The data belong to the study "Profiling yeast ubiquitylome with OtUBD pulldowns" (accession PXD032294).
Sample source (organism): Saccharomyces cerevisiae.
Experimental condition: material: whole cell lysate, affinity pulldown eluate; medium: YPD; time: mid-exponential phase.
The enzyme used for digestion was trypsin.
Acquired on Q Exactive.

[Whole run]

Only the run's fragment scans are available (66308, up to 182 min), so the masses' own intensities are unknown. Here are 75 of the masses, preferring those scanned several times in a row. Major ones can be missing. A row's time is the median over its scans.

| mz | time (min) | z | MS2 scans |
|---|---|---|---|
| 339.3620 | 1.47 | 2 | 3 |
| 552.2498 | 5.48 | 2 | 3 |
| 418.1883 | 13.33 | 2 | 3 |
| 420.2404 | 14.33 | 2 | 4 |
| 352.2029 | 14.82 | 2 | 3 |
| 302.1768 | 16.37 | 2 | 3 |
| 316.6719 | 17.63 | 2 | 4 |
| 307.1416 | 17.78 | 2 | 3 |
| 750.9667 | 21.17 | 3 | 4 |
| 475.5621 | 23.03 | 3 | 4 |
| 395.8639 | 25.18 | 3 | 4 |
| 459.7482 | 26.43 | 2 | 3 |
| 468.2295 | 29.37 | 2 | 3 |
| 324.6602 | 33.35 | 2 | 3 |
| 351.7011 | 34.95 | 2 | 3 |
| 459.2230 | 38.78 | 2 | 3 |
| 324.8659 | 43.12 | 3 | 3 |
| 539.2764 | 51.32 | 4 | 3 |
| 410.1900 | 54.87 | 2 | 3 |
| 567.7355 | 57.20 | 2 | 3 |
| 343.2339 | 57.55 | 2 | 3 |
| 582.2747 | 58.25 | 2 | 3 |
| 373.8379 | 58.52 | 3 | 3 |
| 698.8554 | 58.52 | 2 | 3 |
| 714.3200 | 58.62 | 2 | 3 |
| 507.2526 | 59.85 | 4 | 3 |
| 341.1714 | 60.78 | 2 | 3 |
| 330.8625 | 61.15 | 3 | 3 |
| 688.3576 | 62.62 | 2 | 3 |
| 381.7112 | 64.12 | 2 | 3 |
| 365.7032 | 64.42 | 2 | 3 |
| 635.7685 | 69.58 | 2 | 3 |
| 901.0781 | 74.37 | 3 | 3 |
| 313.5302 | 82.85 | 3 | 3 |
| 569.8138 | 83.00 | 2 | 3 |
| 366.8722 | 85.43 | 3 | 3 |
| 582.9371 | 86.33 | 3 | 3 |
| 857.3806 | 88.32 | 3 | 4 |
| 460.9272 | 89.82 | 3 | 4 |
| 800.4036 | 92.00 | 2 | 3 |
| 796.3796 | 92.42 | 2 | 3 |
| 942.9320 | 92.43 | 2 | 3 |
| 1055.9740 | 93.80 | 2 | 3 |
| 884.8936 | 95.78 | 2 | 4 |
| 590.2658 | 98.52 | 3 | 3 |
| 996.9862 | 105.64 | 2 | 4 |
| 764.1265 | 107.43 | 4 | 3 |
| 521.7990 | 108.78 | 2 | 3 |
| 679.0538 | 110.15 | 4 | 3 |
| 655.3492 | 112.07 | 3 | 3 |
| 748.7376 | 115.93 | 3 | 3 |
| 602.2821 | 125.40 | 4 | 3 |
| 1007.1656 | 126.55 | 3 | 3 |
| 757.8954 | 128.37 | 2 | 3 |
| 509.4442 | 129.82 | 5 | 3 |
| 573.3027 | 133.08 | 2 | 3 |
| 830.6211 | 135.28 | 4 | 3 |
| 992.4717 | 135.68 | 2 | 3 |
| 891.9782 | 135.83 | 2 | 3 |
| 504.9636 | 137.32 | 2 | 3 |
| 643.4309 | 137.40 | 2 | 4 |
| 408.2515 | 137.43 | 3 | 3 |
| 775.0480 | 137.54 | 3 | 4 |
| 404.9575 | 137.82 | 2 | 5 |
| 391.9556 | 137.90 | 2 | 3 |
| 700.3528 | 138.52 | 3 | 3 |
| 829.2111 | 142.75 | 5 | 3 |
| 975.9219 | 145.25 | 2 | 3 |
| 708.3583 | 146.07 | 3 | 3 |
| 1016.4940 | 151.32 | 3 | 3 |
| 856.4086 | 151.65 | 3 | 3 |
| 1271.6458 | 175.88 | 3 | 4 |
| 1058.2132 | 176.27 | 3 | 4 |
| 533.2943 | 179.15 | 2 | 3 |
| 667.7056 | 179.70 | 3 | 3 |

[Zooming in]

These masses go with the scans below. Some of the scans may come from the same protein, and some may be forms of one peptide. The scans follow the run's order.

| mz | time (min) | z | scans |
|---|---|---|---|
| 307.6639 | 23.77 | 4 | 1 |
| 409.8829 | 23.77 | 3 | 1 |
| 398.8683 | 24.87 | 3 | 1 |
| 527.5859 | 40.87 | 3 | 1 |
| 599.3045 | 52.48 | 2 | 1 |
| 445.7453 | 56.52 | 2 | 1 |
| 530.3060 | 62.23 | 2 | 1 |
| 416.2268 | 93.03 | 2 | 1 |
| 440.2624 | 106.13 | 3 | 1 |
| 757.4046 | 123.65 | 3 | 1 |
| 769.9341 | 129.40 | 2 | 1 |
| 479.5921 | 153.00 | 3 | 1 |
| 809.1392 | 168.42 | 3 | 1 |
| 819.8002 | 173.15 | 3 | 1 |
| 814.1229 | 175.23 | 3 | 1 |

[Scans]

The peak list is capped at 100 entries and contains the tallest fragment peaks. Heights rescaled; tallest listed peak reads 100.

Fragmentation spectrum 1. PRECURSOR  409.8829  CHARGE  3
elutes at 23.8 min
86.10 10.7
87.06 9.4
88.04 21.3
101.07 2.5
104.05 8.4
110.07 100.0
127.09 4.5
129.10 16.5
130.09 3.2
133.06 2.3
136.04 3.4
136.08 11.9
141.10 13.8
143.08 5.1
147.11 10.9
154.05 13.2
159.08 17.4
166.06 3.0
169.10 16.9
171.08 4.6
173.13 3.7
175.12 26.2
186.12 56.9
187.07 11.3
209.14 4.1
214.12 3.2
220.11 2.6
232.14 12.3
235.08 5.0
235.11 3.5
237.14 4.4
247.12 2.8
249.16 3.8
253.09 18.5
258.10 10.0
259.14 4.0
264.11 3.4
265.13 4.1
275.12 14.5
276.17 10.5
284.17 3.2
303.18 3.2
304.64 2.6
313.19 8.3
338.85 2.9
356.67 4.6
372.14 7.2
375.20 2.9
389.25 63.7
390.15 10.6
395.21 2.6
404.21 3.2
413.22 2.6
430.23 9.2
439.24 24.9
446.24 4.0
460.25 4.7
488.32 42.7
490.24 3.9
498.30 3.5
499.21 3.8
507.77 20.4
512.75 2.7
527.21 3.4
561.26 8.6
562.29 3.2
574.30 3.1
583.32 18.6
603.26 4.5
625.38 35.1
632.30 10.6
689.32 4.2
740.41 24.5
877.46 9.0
Candidate: NVHHDHVLTR - 99%
Source protein: Sterol esterase 1 (YEH1, Q07804)
Assignments: L/I immonium (86.10) | a1 (87.06) | D immonium (88.04) | H immonium (110.07) | y1 (175.12) | a2 (186.12) | internal VH-CO (209.14) | b2 (214.12) | internal VH (237.14) | internal HD (253.09) | y2-NH3 (259.14) | internal HH (275.12) | y2 (276.17) | y5++ (313.19) | y8+++ (338.85) | y3 (389.25) | internal HHD (390.15) | precursor-NH3+++ (404.21) | y7-H2O++ (430.23) | y7++ (439.24) | y4 (488.32) | y8++ (507.77) | internal HHDH (527.21) | b5 (603.26) | y5 (625.38) | y6 (740.41) | y7 (877.46)

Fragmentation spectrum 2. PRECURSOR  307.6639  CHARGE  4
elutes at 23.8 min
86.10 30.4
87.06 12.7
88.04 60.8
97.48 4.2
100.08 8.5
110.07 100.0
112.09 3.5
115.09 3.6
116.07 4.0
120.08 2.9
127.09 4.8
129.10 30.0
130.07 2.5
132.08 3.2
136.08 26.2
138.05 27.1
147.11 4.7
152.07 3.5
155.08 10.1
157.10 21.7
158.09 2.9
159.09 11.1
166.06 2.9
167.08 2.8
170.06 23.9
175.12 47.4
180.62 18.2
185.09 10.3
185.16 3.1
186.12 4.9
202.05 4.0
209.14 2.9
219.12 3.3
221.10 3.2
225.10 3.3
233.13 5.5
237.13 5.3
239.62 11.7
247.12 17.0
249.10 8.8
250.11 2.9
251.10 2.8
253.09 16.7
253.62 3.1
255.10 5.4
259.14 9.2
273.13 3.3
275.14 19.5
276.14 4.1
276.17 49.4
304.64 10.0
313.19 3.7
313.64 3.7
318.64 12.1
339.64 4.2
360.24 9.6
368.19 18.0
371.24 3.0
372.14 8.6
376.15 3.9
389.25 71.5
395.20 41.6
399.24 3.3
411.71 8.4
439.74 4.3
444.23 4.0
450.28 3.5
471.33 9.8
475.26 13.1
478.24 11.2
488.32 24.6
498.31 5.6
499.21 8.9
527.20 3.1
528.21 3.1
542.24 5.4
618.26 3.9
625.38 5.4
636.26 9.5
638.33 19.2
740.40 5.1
Same neutral mass as scan 1, in a different charge state and at about the same time. Shared peaks include scan 1's y1, y2, y3, y4, y5, y5++ and y6.
Candidate: NVHHDHVLTR - 99%
Source protein: Sterol esterase 1 (YEH1, Q07804)
Assignments: L/I immonium (86.10) | a1 (87.06) | D immonium (88.04) | H immonium (110.07) | R-NH3 immonium (112.09) | y1-NH3 (158.09) | y1 (175.12) | a2 (186.12) | y2-NH3 (259.14) | y2 (276.17) | y5++ (313.19) | y3-H2O (371.24) | y3 (389.25) | y4 (488.32) | y5 (625.38) | y6 (740.40)

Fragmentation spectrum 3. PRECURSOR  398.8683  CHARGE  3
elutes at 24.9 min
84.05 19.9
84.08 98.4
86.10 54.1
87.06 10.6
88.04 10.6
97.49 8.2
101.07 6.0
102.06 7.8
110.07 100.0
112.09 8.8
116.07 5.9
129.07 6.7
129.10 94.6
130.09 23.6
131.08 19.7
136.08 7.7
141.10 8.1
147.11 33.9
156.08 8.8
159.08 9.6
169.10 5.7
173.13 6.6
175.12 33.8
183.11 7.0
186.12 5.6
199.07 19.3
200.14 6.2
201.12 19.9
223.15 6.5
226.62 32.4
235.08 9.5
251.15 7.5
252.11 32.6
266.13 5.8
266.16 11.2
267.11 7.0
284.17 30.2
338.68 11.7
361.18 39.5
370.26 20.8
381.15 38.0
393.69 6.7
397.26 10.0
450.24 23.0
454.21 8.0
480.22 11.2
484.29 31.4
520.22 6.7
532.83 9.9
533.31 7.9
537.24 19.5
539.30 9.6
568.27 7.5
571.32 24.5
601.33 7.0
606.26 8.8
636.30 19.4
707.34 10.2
Candidate: NHEVGSSSLHK - 99%
Source protein: Sterol esterase 1 (YEH1, Q07804)
Assignments: E-H2O immonium (84.05) | K-NH3 immonium (84.08) | L/I immonium (86.10) | a1 (87.06) | E immonium (102.06) | H immonium (110.07) | y1-H2O (129.10) | y1-NH3 (130.09) | y1 (147.11) | b2-NH3 (235.08) | b2 (252.11) | y2-H2O (266.16) | y2 (284.17) | b3 (381.15) | y3 (397.26) | b4 (480.22) | y4 (484.29) | b5-NH3 (520.22) | b5 (537.24) | y5 (571.32) | b6-H2O (606.26)

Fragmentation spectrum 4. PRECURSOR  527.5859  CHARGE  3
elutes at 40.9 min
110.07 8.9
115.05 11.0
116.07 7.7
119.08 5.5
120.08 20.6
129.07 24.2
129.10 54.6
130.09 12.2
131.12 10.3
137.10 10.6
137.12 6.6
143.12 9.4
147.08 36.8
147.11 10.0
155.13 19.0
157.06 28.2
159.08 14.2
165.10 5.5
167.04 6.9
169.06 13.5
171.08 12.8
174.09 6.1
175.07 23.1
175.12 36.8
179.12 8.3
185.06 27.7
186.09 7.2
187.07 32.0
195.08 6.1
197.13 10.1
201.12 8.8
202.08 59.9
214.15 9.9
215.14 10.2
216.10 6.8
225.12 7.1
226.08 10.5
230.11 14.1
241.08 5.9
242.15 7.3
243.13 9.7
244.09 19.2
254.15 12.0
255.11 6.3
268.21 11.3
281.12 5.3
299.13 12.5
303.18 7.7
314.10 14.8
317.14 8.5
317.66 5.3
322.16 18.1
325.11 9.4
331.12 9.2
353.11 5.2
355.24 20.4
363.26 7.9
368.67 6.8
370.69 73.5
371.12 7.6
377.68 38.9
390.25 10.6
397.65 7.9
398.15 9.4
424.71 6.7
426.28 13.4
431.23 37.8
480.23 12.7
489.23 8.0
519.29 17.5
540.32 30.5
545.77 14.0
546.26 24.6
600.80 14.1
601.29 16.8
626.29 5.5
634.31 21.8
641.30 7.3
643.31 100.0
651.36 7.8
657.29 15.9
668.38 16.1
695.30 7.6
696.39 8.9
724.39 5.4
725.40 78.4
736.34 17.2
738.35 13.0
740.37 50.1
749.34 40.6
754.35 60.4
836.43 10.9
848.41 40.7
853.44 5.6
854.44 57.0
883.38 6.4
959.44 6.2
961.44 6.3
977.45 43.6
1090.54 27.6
Candidate: SSSTQIEVDDESKR - 99%
Source protein: Sterol esterase 1 (YEH1, Q07804)
Assignments: a2 (147.08) | b2-H2O (157.06) | b2 (175.07) | y1 (175.12) | b3-H2O (244.09) | internal STQ-H2O (299.13) | internal STQ (317.14) | y5++ (317.66) | y3 (390.25) | y7++ (424.71) | y8-H2O++ (480.23) | y8++ (489.23) | y4 (519.29) | y9++ (545.77) | y10-H2O++ (600.80) | y10-NH3++ (601.29) | y5 (634.31) | b13-NH3++ (695.30) | y13-H2O++ (738.35) | y6 (749.34) | y7 (848.41) | y8-H2O (959.44) | y8 (977.45) | y9 (1090.54)

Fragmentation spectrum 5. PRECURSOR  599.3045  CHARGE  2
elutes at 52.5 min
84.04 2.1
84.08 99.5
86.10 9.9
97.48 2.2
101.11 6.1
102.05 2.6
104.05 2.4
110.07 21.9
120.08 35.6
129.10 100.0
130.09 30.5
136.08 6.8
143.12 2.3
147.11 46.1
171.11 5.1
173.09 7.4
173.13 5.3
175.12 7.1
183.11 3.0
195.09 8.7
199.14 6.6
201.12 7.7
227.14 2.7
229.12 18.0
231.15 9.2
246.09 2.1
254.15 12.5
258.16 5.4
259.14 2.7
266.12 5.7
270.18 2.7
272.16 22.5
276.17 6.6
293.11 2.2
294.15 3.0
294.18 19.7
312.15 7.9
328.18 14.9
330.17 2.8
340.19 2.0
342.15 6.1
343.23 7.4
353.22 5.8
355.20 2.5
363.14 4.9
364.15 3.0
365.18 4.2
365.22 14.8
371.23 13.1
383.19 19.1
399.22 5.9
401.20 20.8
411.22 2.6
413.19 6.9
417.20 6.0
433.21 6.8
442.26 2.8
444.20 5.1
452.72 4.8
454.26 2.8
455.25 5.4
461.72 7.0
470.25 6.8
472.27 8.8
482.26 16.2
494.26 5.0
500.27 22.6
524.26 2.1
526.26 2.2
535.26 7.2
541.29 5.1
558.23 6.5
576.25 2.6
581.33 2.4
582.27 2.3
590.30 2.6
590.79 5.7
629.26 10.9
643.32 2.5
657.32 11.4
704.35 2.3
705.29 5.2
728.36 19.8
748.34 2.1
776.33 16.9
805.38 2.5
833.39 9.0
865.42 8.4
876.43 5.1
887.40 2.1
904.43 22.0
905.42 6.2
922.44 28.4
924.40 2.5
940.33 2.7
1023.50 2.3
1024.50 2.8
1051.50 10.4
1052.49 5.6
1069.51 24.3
Candidate: KFGHAYEAFK - 99%
Source protein: Eukaryotic translation initiation factor 2 subunit alpha (SUI2, P20459)
Assignments: E-H2O immonium (84.04) | K-NH3 immonium (84.08) | a1 (101.11) | E immonium (102.05) | H immonium (110.07) | F immonium (120.08) | y1-H2O (129.10) | y1-NH3 (130.09) | Y immonium (136.08) | y1 (147.11) | internal GH (195.09) | b2-H2O (258.16) | b2-NH3 (259.14) | internal GHA (266.12) | b2 (276.17) | y2 (294.18) | internal FGH (342.15) | internal AYE (364.15) | y3 (365.22) | internal FGHA (413.19) | b7++ (417.20) | y7++ (433.21) | a4 (442.26) | b8-NH3++ (444.20) | b8++ (452.72) | y8++ (461.72) | b4 (470.25) | y4 (494.26) | b5-NH3 (524.26) | b9++ (526.26) | y9++ (535.26) | b5 (541.29) | precursor-H2O++ (590.30) | precursor-NH3++ (590.79) | y5 (657.32) | b6 (704.35) | y6 (728.36) | b7 (833.39) | y7 (865.42) | a8 (876.43) | b8-NH3 (887.40) | b8 (904.43) | y8-NH3 (905.42) | y8 (922.44) | a9 (1023.50) | a9 13C (1024.50) | b9 (1051.50) | y9-NH3 (1052.49) | y9 (1069.51)

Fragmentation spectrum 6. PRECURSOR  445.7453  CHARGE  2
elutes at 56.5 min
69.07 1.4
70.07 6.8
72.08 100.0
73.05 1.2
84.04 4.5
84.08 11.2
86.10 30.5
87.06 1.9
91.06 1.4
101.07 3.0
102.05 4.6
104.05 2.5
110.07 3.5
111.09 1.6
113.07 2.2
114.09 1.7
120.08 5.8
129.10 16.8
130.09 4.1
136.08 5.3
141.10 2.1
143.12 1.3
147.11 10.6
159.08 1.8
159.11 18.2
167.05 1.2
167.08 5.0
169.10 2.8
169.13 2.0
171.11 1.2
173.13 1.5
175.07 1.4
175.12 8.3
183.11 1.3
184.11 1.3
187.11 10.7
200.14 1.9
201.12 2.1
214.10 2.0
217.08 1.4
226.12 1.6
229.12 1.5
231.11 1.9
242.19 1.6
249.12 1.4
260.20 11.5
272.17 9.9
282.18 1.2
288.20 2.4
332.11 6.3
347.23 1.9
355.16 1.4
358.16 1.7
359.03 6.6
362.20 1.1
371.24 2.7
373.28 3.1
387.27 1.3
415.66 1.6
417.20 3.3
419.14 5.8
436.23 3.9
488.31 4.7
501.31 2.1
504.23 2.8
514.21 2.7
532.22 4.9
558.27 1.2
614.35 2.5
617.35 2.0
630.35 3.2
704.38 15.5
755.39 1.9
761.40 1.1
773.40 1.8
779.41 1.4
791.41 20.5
Candidate: VSSEDIIK - 99%
Source protein: Eukaryotic translation initiation factor 2 subunit alpha (SUI2, P20459)
Assignments: V immonium (72.08) | E-H2O immonium (84.04) | K-NH3 immonium (84.08) | L/I immonium (86.10) | E immonium (102.05) | y1-H2O (129.10) | y1-NH3 (130.09) | y1 (147.11) | a2 (159.11) | b2-H2O (169.10) | internal SS (175.07) | b2 (187.11) | internal DI-CO (201.12) | internal SE (217.08) | internal DI (229.12) | y2-H2O (242.19) | y2 (260.20) | internal SED (332.11) | internal EDI (358.16) | y3 (373.28) | internal SSED (419.14) | y4 (488.31) | y5 (617.35) | y6 (704.38) | y7-H2O (773.40) | y7 (791.41)

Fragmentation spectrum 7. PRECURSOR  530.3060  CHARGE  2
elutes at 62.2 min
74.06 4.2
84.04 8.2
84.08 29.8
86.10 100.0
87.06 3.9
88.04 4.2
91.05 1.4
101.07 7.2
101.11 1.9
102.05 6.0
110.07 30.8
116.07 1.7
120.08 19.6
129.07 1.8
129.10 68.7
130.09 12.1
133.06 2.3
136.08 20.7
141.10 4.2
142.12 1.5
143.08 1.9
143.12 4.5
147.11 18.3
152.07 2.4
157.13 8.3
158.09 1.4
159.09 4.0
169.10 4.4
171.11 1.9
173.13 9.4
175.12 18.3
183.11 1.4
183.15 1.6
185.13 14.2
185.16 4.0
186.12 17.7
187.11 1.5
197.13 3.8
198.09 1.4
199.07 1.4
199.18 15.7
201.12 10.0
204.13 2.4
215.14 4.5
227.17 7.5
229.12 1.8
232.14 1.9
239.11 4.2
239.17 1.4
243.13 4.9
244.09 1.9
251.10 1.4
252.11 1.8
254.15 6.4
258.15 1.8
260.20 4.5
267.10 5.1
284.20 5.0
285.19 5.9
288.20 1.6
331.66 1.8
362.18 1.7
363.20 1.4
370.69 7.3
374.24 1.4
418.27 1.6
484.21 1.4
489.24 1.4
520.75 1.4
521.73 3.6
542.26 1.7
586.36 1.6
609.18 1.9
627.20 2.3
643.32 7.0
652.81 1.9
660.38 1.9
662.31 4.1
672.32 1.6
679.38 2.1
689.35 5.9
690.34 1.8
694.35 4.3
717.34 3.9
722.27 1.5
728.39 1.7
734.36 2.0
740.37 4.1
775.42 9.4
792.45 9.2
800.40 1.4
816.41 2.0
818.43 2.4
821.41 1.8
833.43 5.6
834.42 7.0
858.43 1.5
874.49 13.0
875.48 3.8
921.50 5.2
Candidate: GKVDELSALK - 99%
Source protein: tRNA threonylcarbamoyladenosine dehydratase 2 (TCD2, P36101)
Assignments: E-H2O immonium (84.04) | K-NH3 immonium (84.08) | L/I immonium (86.10) | D immonium (88.04) | K immonium (101.11) | E immonium (102.05) | y1-H2O (129.10) | y1-NH3 (130.09) | y1 (147.11) | b2-NH3 (169.10) | b2 (186.12) | y2 (260.20) | b3 (285.19) | y4 (418.27) | y6 (660.38) | y7 (775.42) | b8 (800.40) | y8 (874.49)

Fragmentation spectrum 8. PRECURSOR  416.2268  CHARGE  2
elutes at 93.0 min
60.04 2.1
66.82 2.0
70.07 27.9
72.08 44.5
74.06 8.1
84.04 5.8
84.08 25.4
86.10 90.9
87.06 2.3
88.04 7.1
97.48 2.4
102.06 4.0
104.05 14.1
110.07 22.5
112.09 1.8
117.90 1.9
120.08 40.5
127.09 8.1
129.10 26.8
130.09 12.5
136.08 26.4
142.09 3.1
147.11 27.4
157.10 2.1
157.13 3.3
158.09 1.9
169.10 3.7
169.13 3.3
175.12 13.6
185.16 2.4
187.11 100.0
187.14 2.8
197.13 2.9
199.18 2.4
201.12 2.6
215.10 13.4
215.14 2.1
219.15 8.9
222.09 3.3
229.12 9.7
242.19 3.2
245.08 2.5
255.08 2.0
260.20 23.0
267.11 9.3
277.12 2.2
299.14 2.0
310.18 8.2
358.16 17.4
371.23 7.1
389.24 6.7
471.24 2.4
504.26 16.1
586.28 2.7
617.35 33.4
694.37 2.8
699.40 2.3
Candidate: DVLDELK - 98%
Source protein: Eukaryotic translation initiation factor 2 subunit alpha (SUI2, P20459)
Assignments: V immonium (72.08) | E-H2O immonium (84.04) | K-NH3 immonium (84.08) | L/I immonium (86.10) | a1 (88.04) | E immonium (102.06) | y1-H2O (129.10) | y1-NH3 (130.09) | y1 (147.11) | a2 (187.11) | internal LD-CO (201.12) | b2 (215.10) | internal LD (229.12) | y2-H2O (242.19) | internal DE (245.08) | y2 (260.20) | b3-H2O (310.18) | internal LDE (358.16) | y3-H2O (371.23) | y3 (389.24) | y4 (504.26) | y5 (617.35)

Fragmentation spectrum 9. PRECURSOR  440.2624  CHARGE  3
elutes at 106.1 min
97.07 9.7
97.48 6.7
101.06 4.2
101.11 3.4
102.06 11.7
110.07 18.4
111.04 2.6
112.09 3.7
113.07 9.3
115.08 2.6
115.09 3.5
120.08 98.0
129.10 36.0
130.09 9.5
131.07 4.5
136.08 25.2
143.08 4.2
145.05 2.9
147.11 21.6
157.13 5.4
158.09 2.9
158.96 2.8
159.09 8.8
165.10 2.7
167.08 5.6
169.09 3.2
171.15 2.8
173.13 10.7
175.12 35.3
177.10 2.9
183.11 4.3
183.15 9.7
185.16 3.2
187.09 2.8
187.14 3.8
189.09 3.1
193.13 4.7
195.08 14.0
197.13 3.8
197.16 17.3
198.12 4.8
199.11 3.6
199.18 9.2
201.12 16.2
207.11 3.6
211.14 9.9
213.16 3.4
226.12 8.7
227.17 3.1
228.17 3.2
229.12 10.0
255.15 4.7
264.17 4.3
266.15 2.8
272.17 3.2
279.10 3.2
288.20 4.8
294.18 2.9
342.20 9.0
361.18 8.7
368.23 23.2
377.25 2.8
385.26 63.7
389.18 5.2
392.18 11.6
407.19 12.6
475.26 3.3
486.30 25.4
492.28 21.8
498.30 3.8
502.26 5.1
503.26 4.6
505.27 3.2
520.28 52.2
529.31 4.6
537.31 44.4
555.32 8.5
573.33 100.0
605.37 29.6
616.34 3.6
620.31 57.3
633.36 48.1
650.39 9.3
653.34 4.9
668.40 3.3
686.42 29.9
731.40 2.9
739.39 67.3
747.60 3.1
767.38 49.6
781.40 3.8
Candidate: KYDIIISTPLR - 99%
Source protein: ATP-dependent RNA helicase ROK1 (ROK1, P45818)
Assignments: a1 (101.11) | R-NH3 immonium (112.09) | Y immonium (136.08) | y1-NH3 (158.09) | y1 (175.12) | y3++ (193.13) | a2 (264.17) | y2 (288.20) | internal DII (342.20) | y3-NH3 (368.23) | y3 (385.26) | b3-H2O (389.18) | internal YDI (392.18) | b3 (407.19) | y4 (486.30) | a4 (492.28) | b4-H2O (502.26) | internal YDII (505.27) | b4 (520.28) | y5-H2O (555.32) | y5 (573.33) | a5 (605.37) | b5-NH3 (616.34) | b5 (633.36) | y6-H2O (668.40) | y6 (686.42)

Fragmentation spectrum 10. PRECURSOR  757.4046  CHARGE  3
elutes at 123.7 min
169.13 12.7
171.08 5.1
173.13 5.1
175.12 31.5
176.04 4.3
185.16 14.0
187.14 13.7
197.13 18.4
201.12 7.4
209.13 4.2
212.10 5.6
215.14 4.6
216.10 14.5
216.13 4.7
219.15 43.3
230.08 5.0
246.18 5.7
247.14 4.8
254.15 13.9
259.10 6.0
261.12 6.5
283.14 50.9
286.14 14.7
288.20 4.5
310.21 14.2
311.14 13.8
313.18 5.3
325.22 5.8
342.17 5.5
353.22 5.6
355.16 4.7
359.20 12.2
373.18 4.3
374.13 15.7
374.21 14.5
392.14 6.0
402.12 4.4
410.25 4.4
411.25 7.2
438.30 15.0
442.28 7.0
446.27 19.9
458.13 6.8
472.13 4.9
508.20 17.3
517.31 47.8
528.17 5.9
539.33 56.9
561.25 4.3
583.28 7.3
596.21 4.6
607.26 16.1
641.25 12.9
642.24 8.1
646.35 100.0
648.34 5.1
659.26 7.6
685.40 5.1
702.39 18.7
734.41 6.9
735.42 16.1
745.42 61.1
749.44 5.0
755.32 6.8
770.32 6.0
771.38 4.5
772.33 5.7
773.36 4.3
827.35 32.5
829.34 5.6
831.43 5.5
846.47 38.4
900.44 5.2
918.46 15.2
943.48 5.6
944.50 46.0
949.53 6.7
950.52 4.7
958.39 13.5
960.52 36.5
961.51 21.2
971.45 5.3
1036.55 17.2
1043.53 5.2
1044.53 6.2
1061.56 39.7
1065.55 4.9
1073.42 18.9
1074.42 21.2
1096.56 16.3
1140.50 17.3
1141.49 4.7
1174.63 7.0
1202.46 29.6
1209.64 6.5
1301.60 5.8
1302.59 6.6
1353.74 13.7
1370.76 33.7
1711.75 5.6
Candidate: SGNDDGLIKPVITNTVEASALR - 99%
Source protein: ATP-dependent RNA helicase ROK1 (ROK1, P45818)
Assignments: y1 (175.12) | b3 (259.10) | internal DGL (286.14) | y2 (288.20) | internal PVI (310.21) | internal KPV (325.22) | b4 (374.13) | internal GNDD (402.12) | internal IKPV (438.30) | y4 (446.27) | b5-NH3 (472.13) | y5 (517.31) | b6-H2O (528.17) | b7-H2O (641.25) | b7-NH3 (642.24) | y6 (646.35) | b7 (659.26) | y7 (745.42) | b8-NH3 (755.32) | b8 (772.33) | y8 (846.47) | b9 (900.44) | y9-NH3 (943.48) | y9 (960.52) | y10-H2O (1043.53) | y10-NH3 (1044.53) | y10 (1061.56) | b11 (1096.56) | y11 (1174.63) | b12 (1209.64) | y13-NH3 (1353.74) | y13 (1370.76)

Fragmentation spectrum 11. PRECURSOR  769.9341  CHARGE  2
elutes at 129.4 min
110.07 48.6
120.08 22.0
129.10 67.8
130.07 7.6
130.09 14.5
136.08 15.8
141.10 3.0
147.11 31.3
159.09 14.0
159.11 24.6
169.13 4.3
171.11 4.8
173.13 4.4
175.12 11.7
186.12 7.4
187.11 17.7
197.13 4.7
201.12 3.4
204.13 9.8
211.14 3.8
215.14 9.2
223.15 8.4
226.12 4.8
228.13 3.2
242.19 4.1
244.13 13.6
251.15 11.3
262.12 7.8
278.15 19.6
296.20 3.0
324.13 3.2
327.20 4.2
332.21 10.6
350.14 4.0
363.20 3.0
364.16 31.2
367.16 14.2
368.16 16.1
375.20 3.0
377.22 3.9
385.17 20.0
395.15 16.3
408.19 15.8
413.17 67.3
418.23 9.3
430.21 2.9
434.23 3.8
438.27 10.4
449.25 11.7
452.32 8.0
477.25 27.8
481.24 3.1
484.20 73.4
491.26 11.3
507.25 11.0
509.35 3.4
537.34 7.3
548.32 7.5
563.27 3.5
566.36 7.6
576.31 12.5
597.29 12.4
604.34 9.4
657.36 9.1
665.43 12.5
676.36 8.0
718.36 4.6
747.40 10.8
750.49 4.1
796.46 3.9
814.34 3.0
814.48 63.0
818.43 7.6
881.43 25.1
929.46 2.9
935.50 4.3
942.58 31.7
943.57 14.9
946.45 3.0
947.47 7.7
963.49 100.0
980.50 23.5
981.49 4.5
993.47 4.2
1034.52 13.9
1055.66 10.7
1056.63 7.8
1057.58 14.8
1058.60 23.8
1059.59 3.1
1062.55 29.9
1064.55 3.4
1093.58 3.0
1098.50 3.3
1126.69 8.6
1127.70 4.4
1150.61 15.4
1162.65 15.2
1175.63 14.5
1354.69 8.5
Candidate: (-17.03)-QDSVAIKPIINVMK - 99%
Source protein: ATP-dependent RNA helicase ROK1 (ROK1, P45818)
Assignments: y1-H2O (129.10) | y1-NH3 (130.09) | y1 (147.11) | y2 (278.15) | internal INV (327.20) | b7++ (363.20) | y3 (377.22) | a4 (385.17) | b4-H2O (395.15) | b4 (413.17) | internal PIIN (438.27) | internal IKPI (452.32) | b5 (484.20) | y4 (491.26) | internal PIINV (537.34) | b6 (597.29) | y5 (604.34) | y7 (814.48) | y8 (942.58) | y9 (1055.66) | y10 (1126.69) | b11 (1162.65)

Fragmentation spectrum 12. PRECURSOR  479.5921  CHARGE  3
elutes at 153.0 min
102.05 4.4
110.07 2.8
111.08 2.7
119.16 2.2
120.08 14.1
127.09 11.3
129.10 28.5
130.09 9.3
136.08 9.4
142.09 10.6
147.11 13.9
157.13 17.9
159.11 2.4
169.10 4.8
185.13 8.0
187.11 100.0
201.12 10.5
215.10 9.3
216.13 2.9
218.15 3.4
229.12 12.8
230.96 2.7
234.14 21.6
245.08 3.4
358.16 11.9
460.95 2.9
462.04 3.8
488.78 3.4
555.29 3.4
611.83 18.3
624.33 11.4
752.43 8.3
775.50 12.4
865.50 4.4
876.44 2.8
Relative to scan 8, the neutral mass is about 605.32 Da heavier. Recurring here: scan 8's b2 and y1. Moved by the same mass: scan 8's y2 to 865.50 (y7 here).
Candidate: DVLDELKNYISK - 99%
Source protein: Eukaryotic translation initiation factor 2 subunit alpha (SUI2, P20459)
Assignments: E immonium (102.05) | y1-H2O (129.10) | y1-NH3 (130.09) | Y immonium (136.08) | y1 (147.11) | a2 (187.11) | internal IS (201.12) | b2 (215.10) | y2-H2O (216.13) | internal LD (229.12) | y2 (234.14) | internal DE (245.08) | internal LDE (358.16) | y8-H2O++ (488.78) | y9++ (555.29) | y10++ (611.83) | y5 (624.33) | y6 (752.43) | y7 (865.50)

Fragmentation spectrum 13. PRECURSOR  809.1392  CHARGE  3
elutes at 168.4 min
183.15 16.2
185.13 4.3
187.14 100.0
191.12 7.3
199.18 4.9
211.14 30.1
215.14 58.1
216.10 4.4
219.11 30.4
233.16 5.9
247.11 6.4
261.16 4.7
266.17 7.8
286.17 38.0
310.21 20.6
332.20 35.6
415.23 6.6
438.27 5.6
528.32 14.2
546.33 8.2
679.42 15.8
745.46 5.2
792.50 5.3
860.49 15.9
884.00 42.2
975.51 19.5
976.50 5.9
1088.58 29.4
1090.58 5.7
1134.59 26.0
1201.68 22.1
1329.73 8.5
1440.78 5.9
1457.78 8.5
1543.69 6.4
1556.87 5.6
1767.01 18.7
Candidate: TLAFLIPLVQQIIDDKQTAGLK - 99%
Source protein: ATP-dependent RNA helicase ROK1 (ROK1, P45818)
Assignments: internal IP-CO (183.15) | internal LA (185.13) | a2 (187.14) | internal AF-CO (191.12) | internal IP (211.14) | b2 (215.14) | internal AF (219.11) | internal FL-CO (233.16) | internal FL (261.16) | b3 (286.17) | internal PLV (310.21) | internal LAF (332.20) | b4-H2O (415.23) | internal PLVQ (438.27) | b5-H2O (528.32) | b5 (546.33) | y7 (745.46) | y8 (860.49) | y16++ (884.00) | y9 (975.51) | y10 (1088.58) | y11 (1201.68) | y12 (1329.73) | y13-NH3 (1440.78) | y13 (1457.78) | y14 (1556.87) | y16 (1767.01)

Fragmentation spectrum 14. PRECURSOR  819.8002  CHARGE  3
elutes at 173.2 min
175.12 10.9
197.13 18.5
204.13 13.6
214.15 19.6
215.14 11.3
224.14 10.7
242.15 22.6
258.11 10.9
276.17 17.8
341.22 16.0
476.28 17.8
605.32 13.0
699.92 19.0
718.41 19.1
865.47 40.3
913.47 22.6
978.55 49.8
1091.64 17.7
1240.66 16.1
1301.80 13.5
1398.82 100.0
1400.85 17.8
Candidate: QLVQEGEFKPPIIIFLESITR - 99%
Source protein: ATP-dependent RNA helicase ROK1 (ROK1, P45818)
Assignments: y1 (175.12) | internal IT-H2O (197.13) | a2 (214.15) | internal IT (215.14) | b2-H2O (224.14) | b2 (242.15) | internal QE (258.11) | y2 (276.17) | b3 (341.22) | y4 (476.28) | y5 (605.32) | y12++ (699.92) | y6 (718.41) | y7 (865.47) | y8 (978.55) | y9 (1091.64) | y11 (1301.80) | y12 (1398.82)

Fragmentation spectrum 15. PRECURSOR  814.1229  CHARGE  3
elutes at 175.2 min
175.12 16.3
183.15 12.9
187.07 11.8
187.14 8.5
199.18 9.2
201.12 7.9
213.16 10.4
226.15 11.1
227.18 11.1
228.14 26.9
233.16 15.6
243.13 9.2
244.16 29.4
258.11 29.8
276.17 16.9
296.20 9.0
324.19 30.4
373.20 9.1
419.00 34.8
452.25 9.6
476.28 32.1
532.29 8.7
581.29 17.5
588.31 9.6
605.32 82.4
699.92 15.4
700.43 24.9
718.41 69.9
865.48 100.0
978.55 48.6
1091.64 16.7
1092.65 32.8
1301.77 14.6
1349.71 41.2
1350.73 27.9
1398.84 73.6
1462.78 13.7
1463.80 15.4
Compared with scan 14, this peptide measures about 17.03 Da lighter. Shared peaks include that scan's y5, y6, y7, y8, y9, y11, y12 and y12++. Shifted by that mass: scan 14's b3 to 324.19.
Candidate: (-17.03)-QLVQEGEFKPPIIIFLESITR - 99%
Source protein: ATP-dependent RNA helicase ROK1 (ROK1, P45818)
Assignments: y1 (175.12) | internal EG (187.07) | internal II-CO (199.18) | internal SI (201.12) | internal LV (213.16) | internal KP (226.15) | internal II (227.18) | internal VQ (228.14) | internal LE (243.13) | internal QE (258.11) | y2 (276.17) | a3 (296.20) | b3 (324.19) | b4 (452.25) | y4 (476.28) | b5 (581.29) | y5-NH3 (588.31) | y5 (605.32) | y12++ (699.92) | y12++ 13C (700.43) | y6 (718.41) | y7 (865.48) | y8 (978.55) | y9 (1091.64) | y11 (1301.77) | b12 (1349.71) | y12 (1398.84) | b13 (1462.78) | b13 13C (1463.80)

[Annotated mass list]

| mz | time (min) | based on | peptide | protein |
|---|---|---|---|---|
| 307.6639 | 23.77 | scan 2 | NVHHDHVLTR | YEH1 |
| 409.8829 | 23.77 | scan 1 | NVHHDHVLTR | YEH1 |
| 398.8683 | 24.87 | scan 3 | NHEVGSSSLHK | YEH1 |
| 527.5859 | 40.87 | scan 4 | SSSTQIEVDDESKR | YEH1 |
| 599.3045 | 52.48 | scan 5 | KFGHAYEAFK | SUI2 |
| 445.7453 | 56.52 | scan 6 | VSSEDIIK | SUI2 |
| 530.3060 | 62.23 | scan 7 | GKVDELSALK | TCD2 |
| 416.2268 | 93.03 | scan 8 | DVLDELK | SUI2 |
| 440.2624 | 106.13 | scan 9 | KYDIIISTPLR | ROK1 |
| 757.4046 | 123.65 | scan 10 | SGNDDGLIKPVITNTVEASALR | ROK1 |
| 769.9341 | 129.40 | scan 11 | (-17.03)-QDSVAIKPIINVMK | ROK1 |
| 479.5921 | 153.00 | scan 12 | DVLDELKNYISK | SUI2 |
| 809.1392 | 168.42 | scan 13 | TLAFLIPLVQQIIDDKQTAGLK | ROK1 |
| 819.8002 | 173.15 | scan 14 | QLVQEGEFKPPIIIFLESITR | ROK1 |
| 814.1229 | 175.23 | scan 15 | (-17.03)-QLVQEGEFKPPIIIFLESITR | ROK1 |

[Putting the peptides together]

- Scans 1, 2, 3 and 4: 3 peptides of Sterol esterase 1 (YEH1, Q07804). These scans cover residues 44-67 and 99-109 of its 573 residues.
- Scans 5, 6, 8 and 12: 4 peptides of Eukaryotic translation initiation factor 2 subunit alpha (SUI2, P20459). These scans cover residues 90-97, 137-146 and 164-175 of its 304 residues.
- Scans 9, 10, 11, 13, 14 and 15: 5 peptides of ATP-dependent RNA helicase ROK1 (ROK1, P45818). These scans cover residues 80-101, 173-194, 249-259, 364-384 and 479-492 of its 564 residues.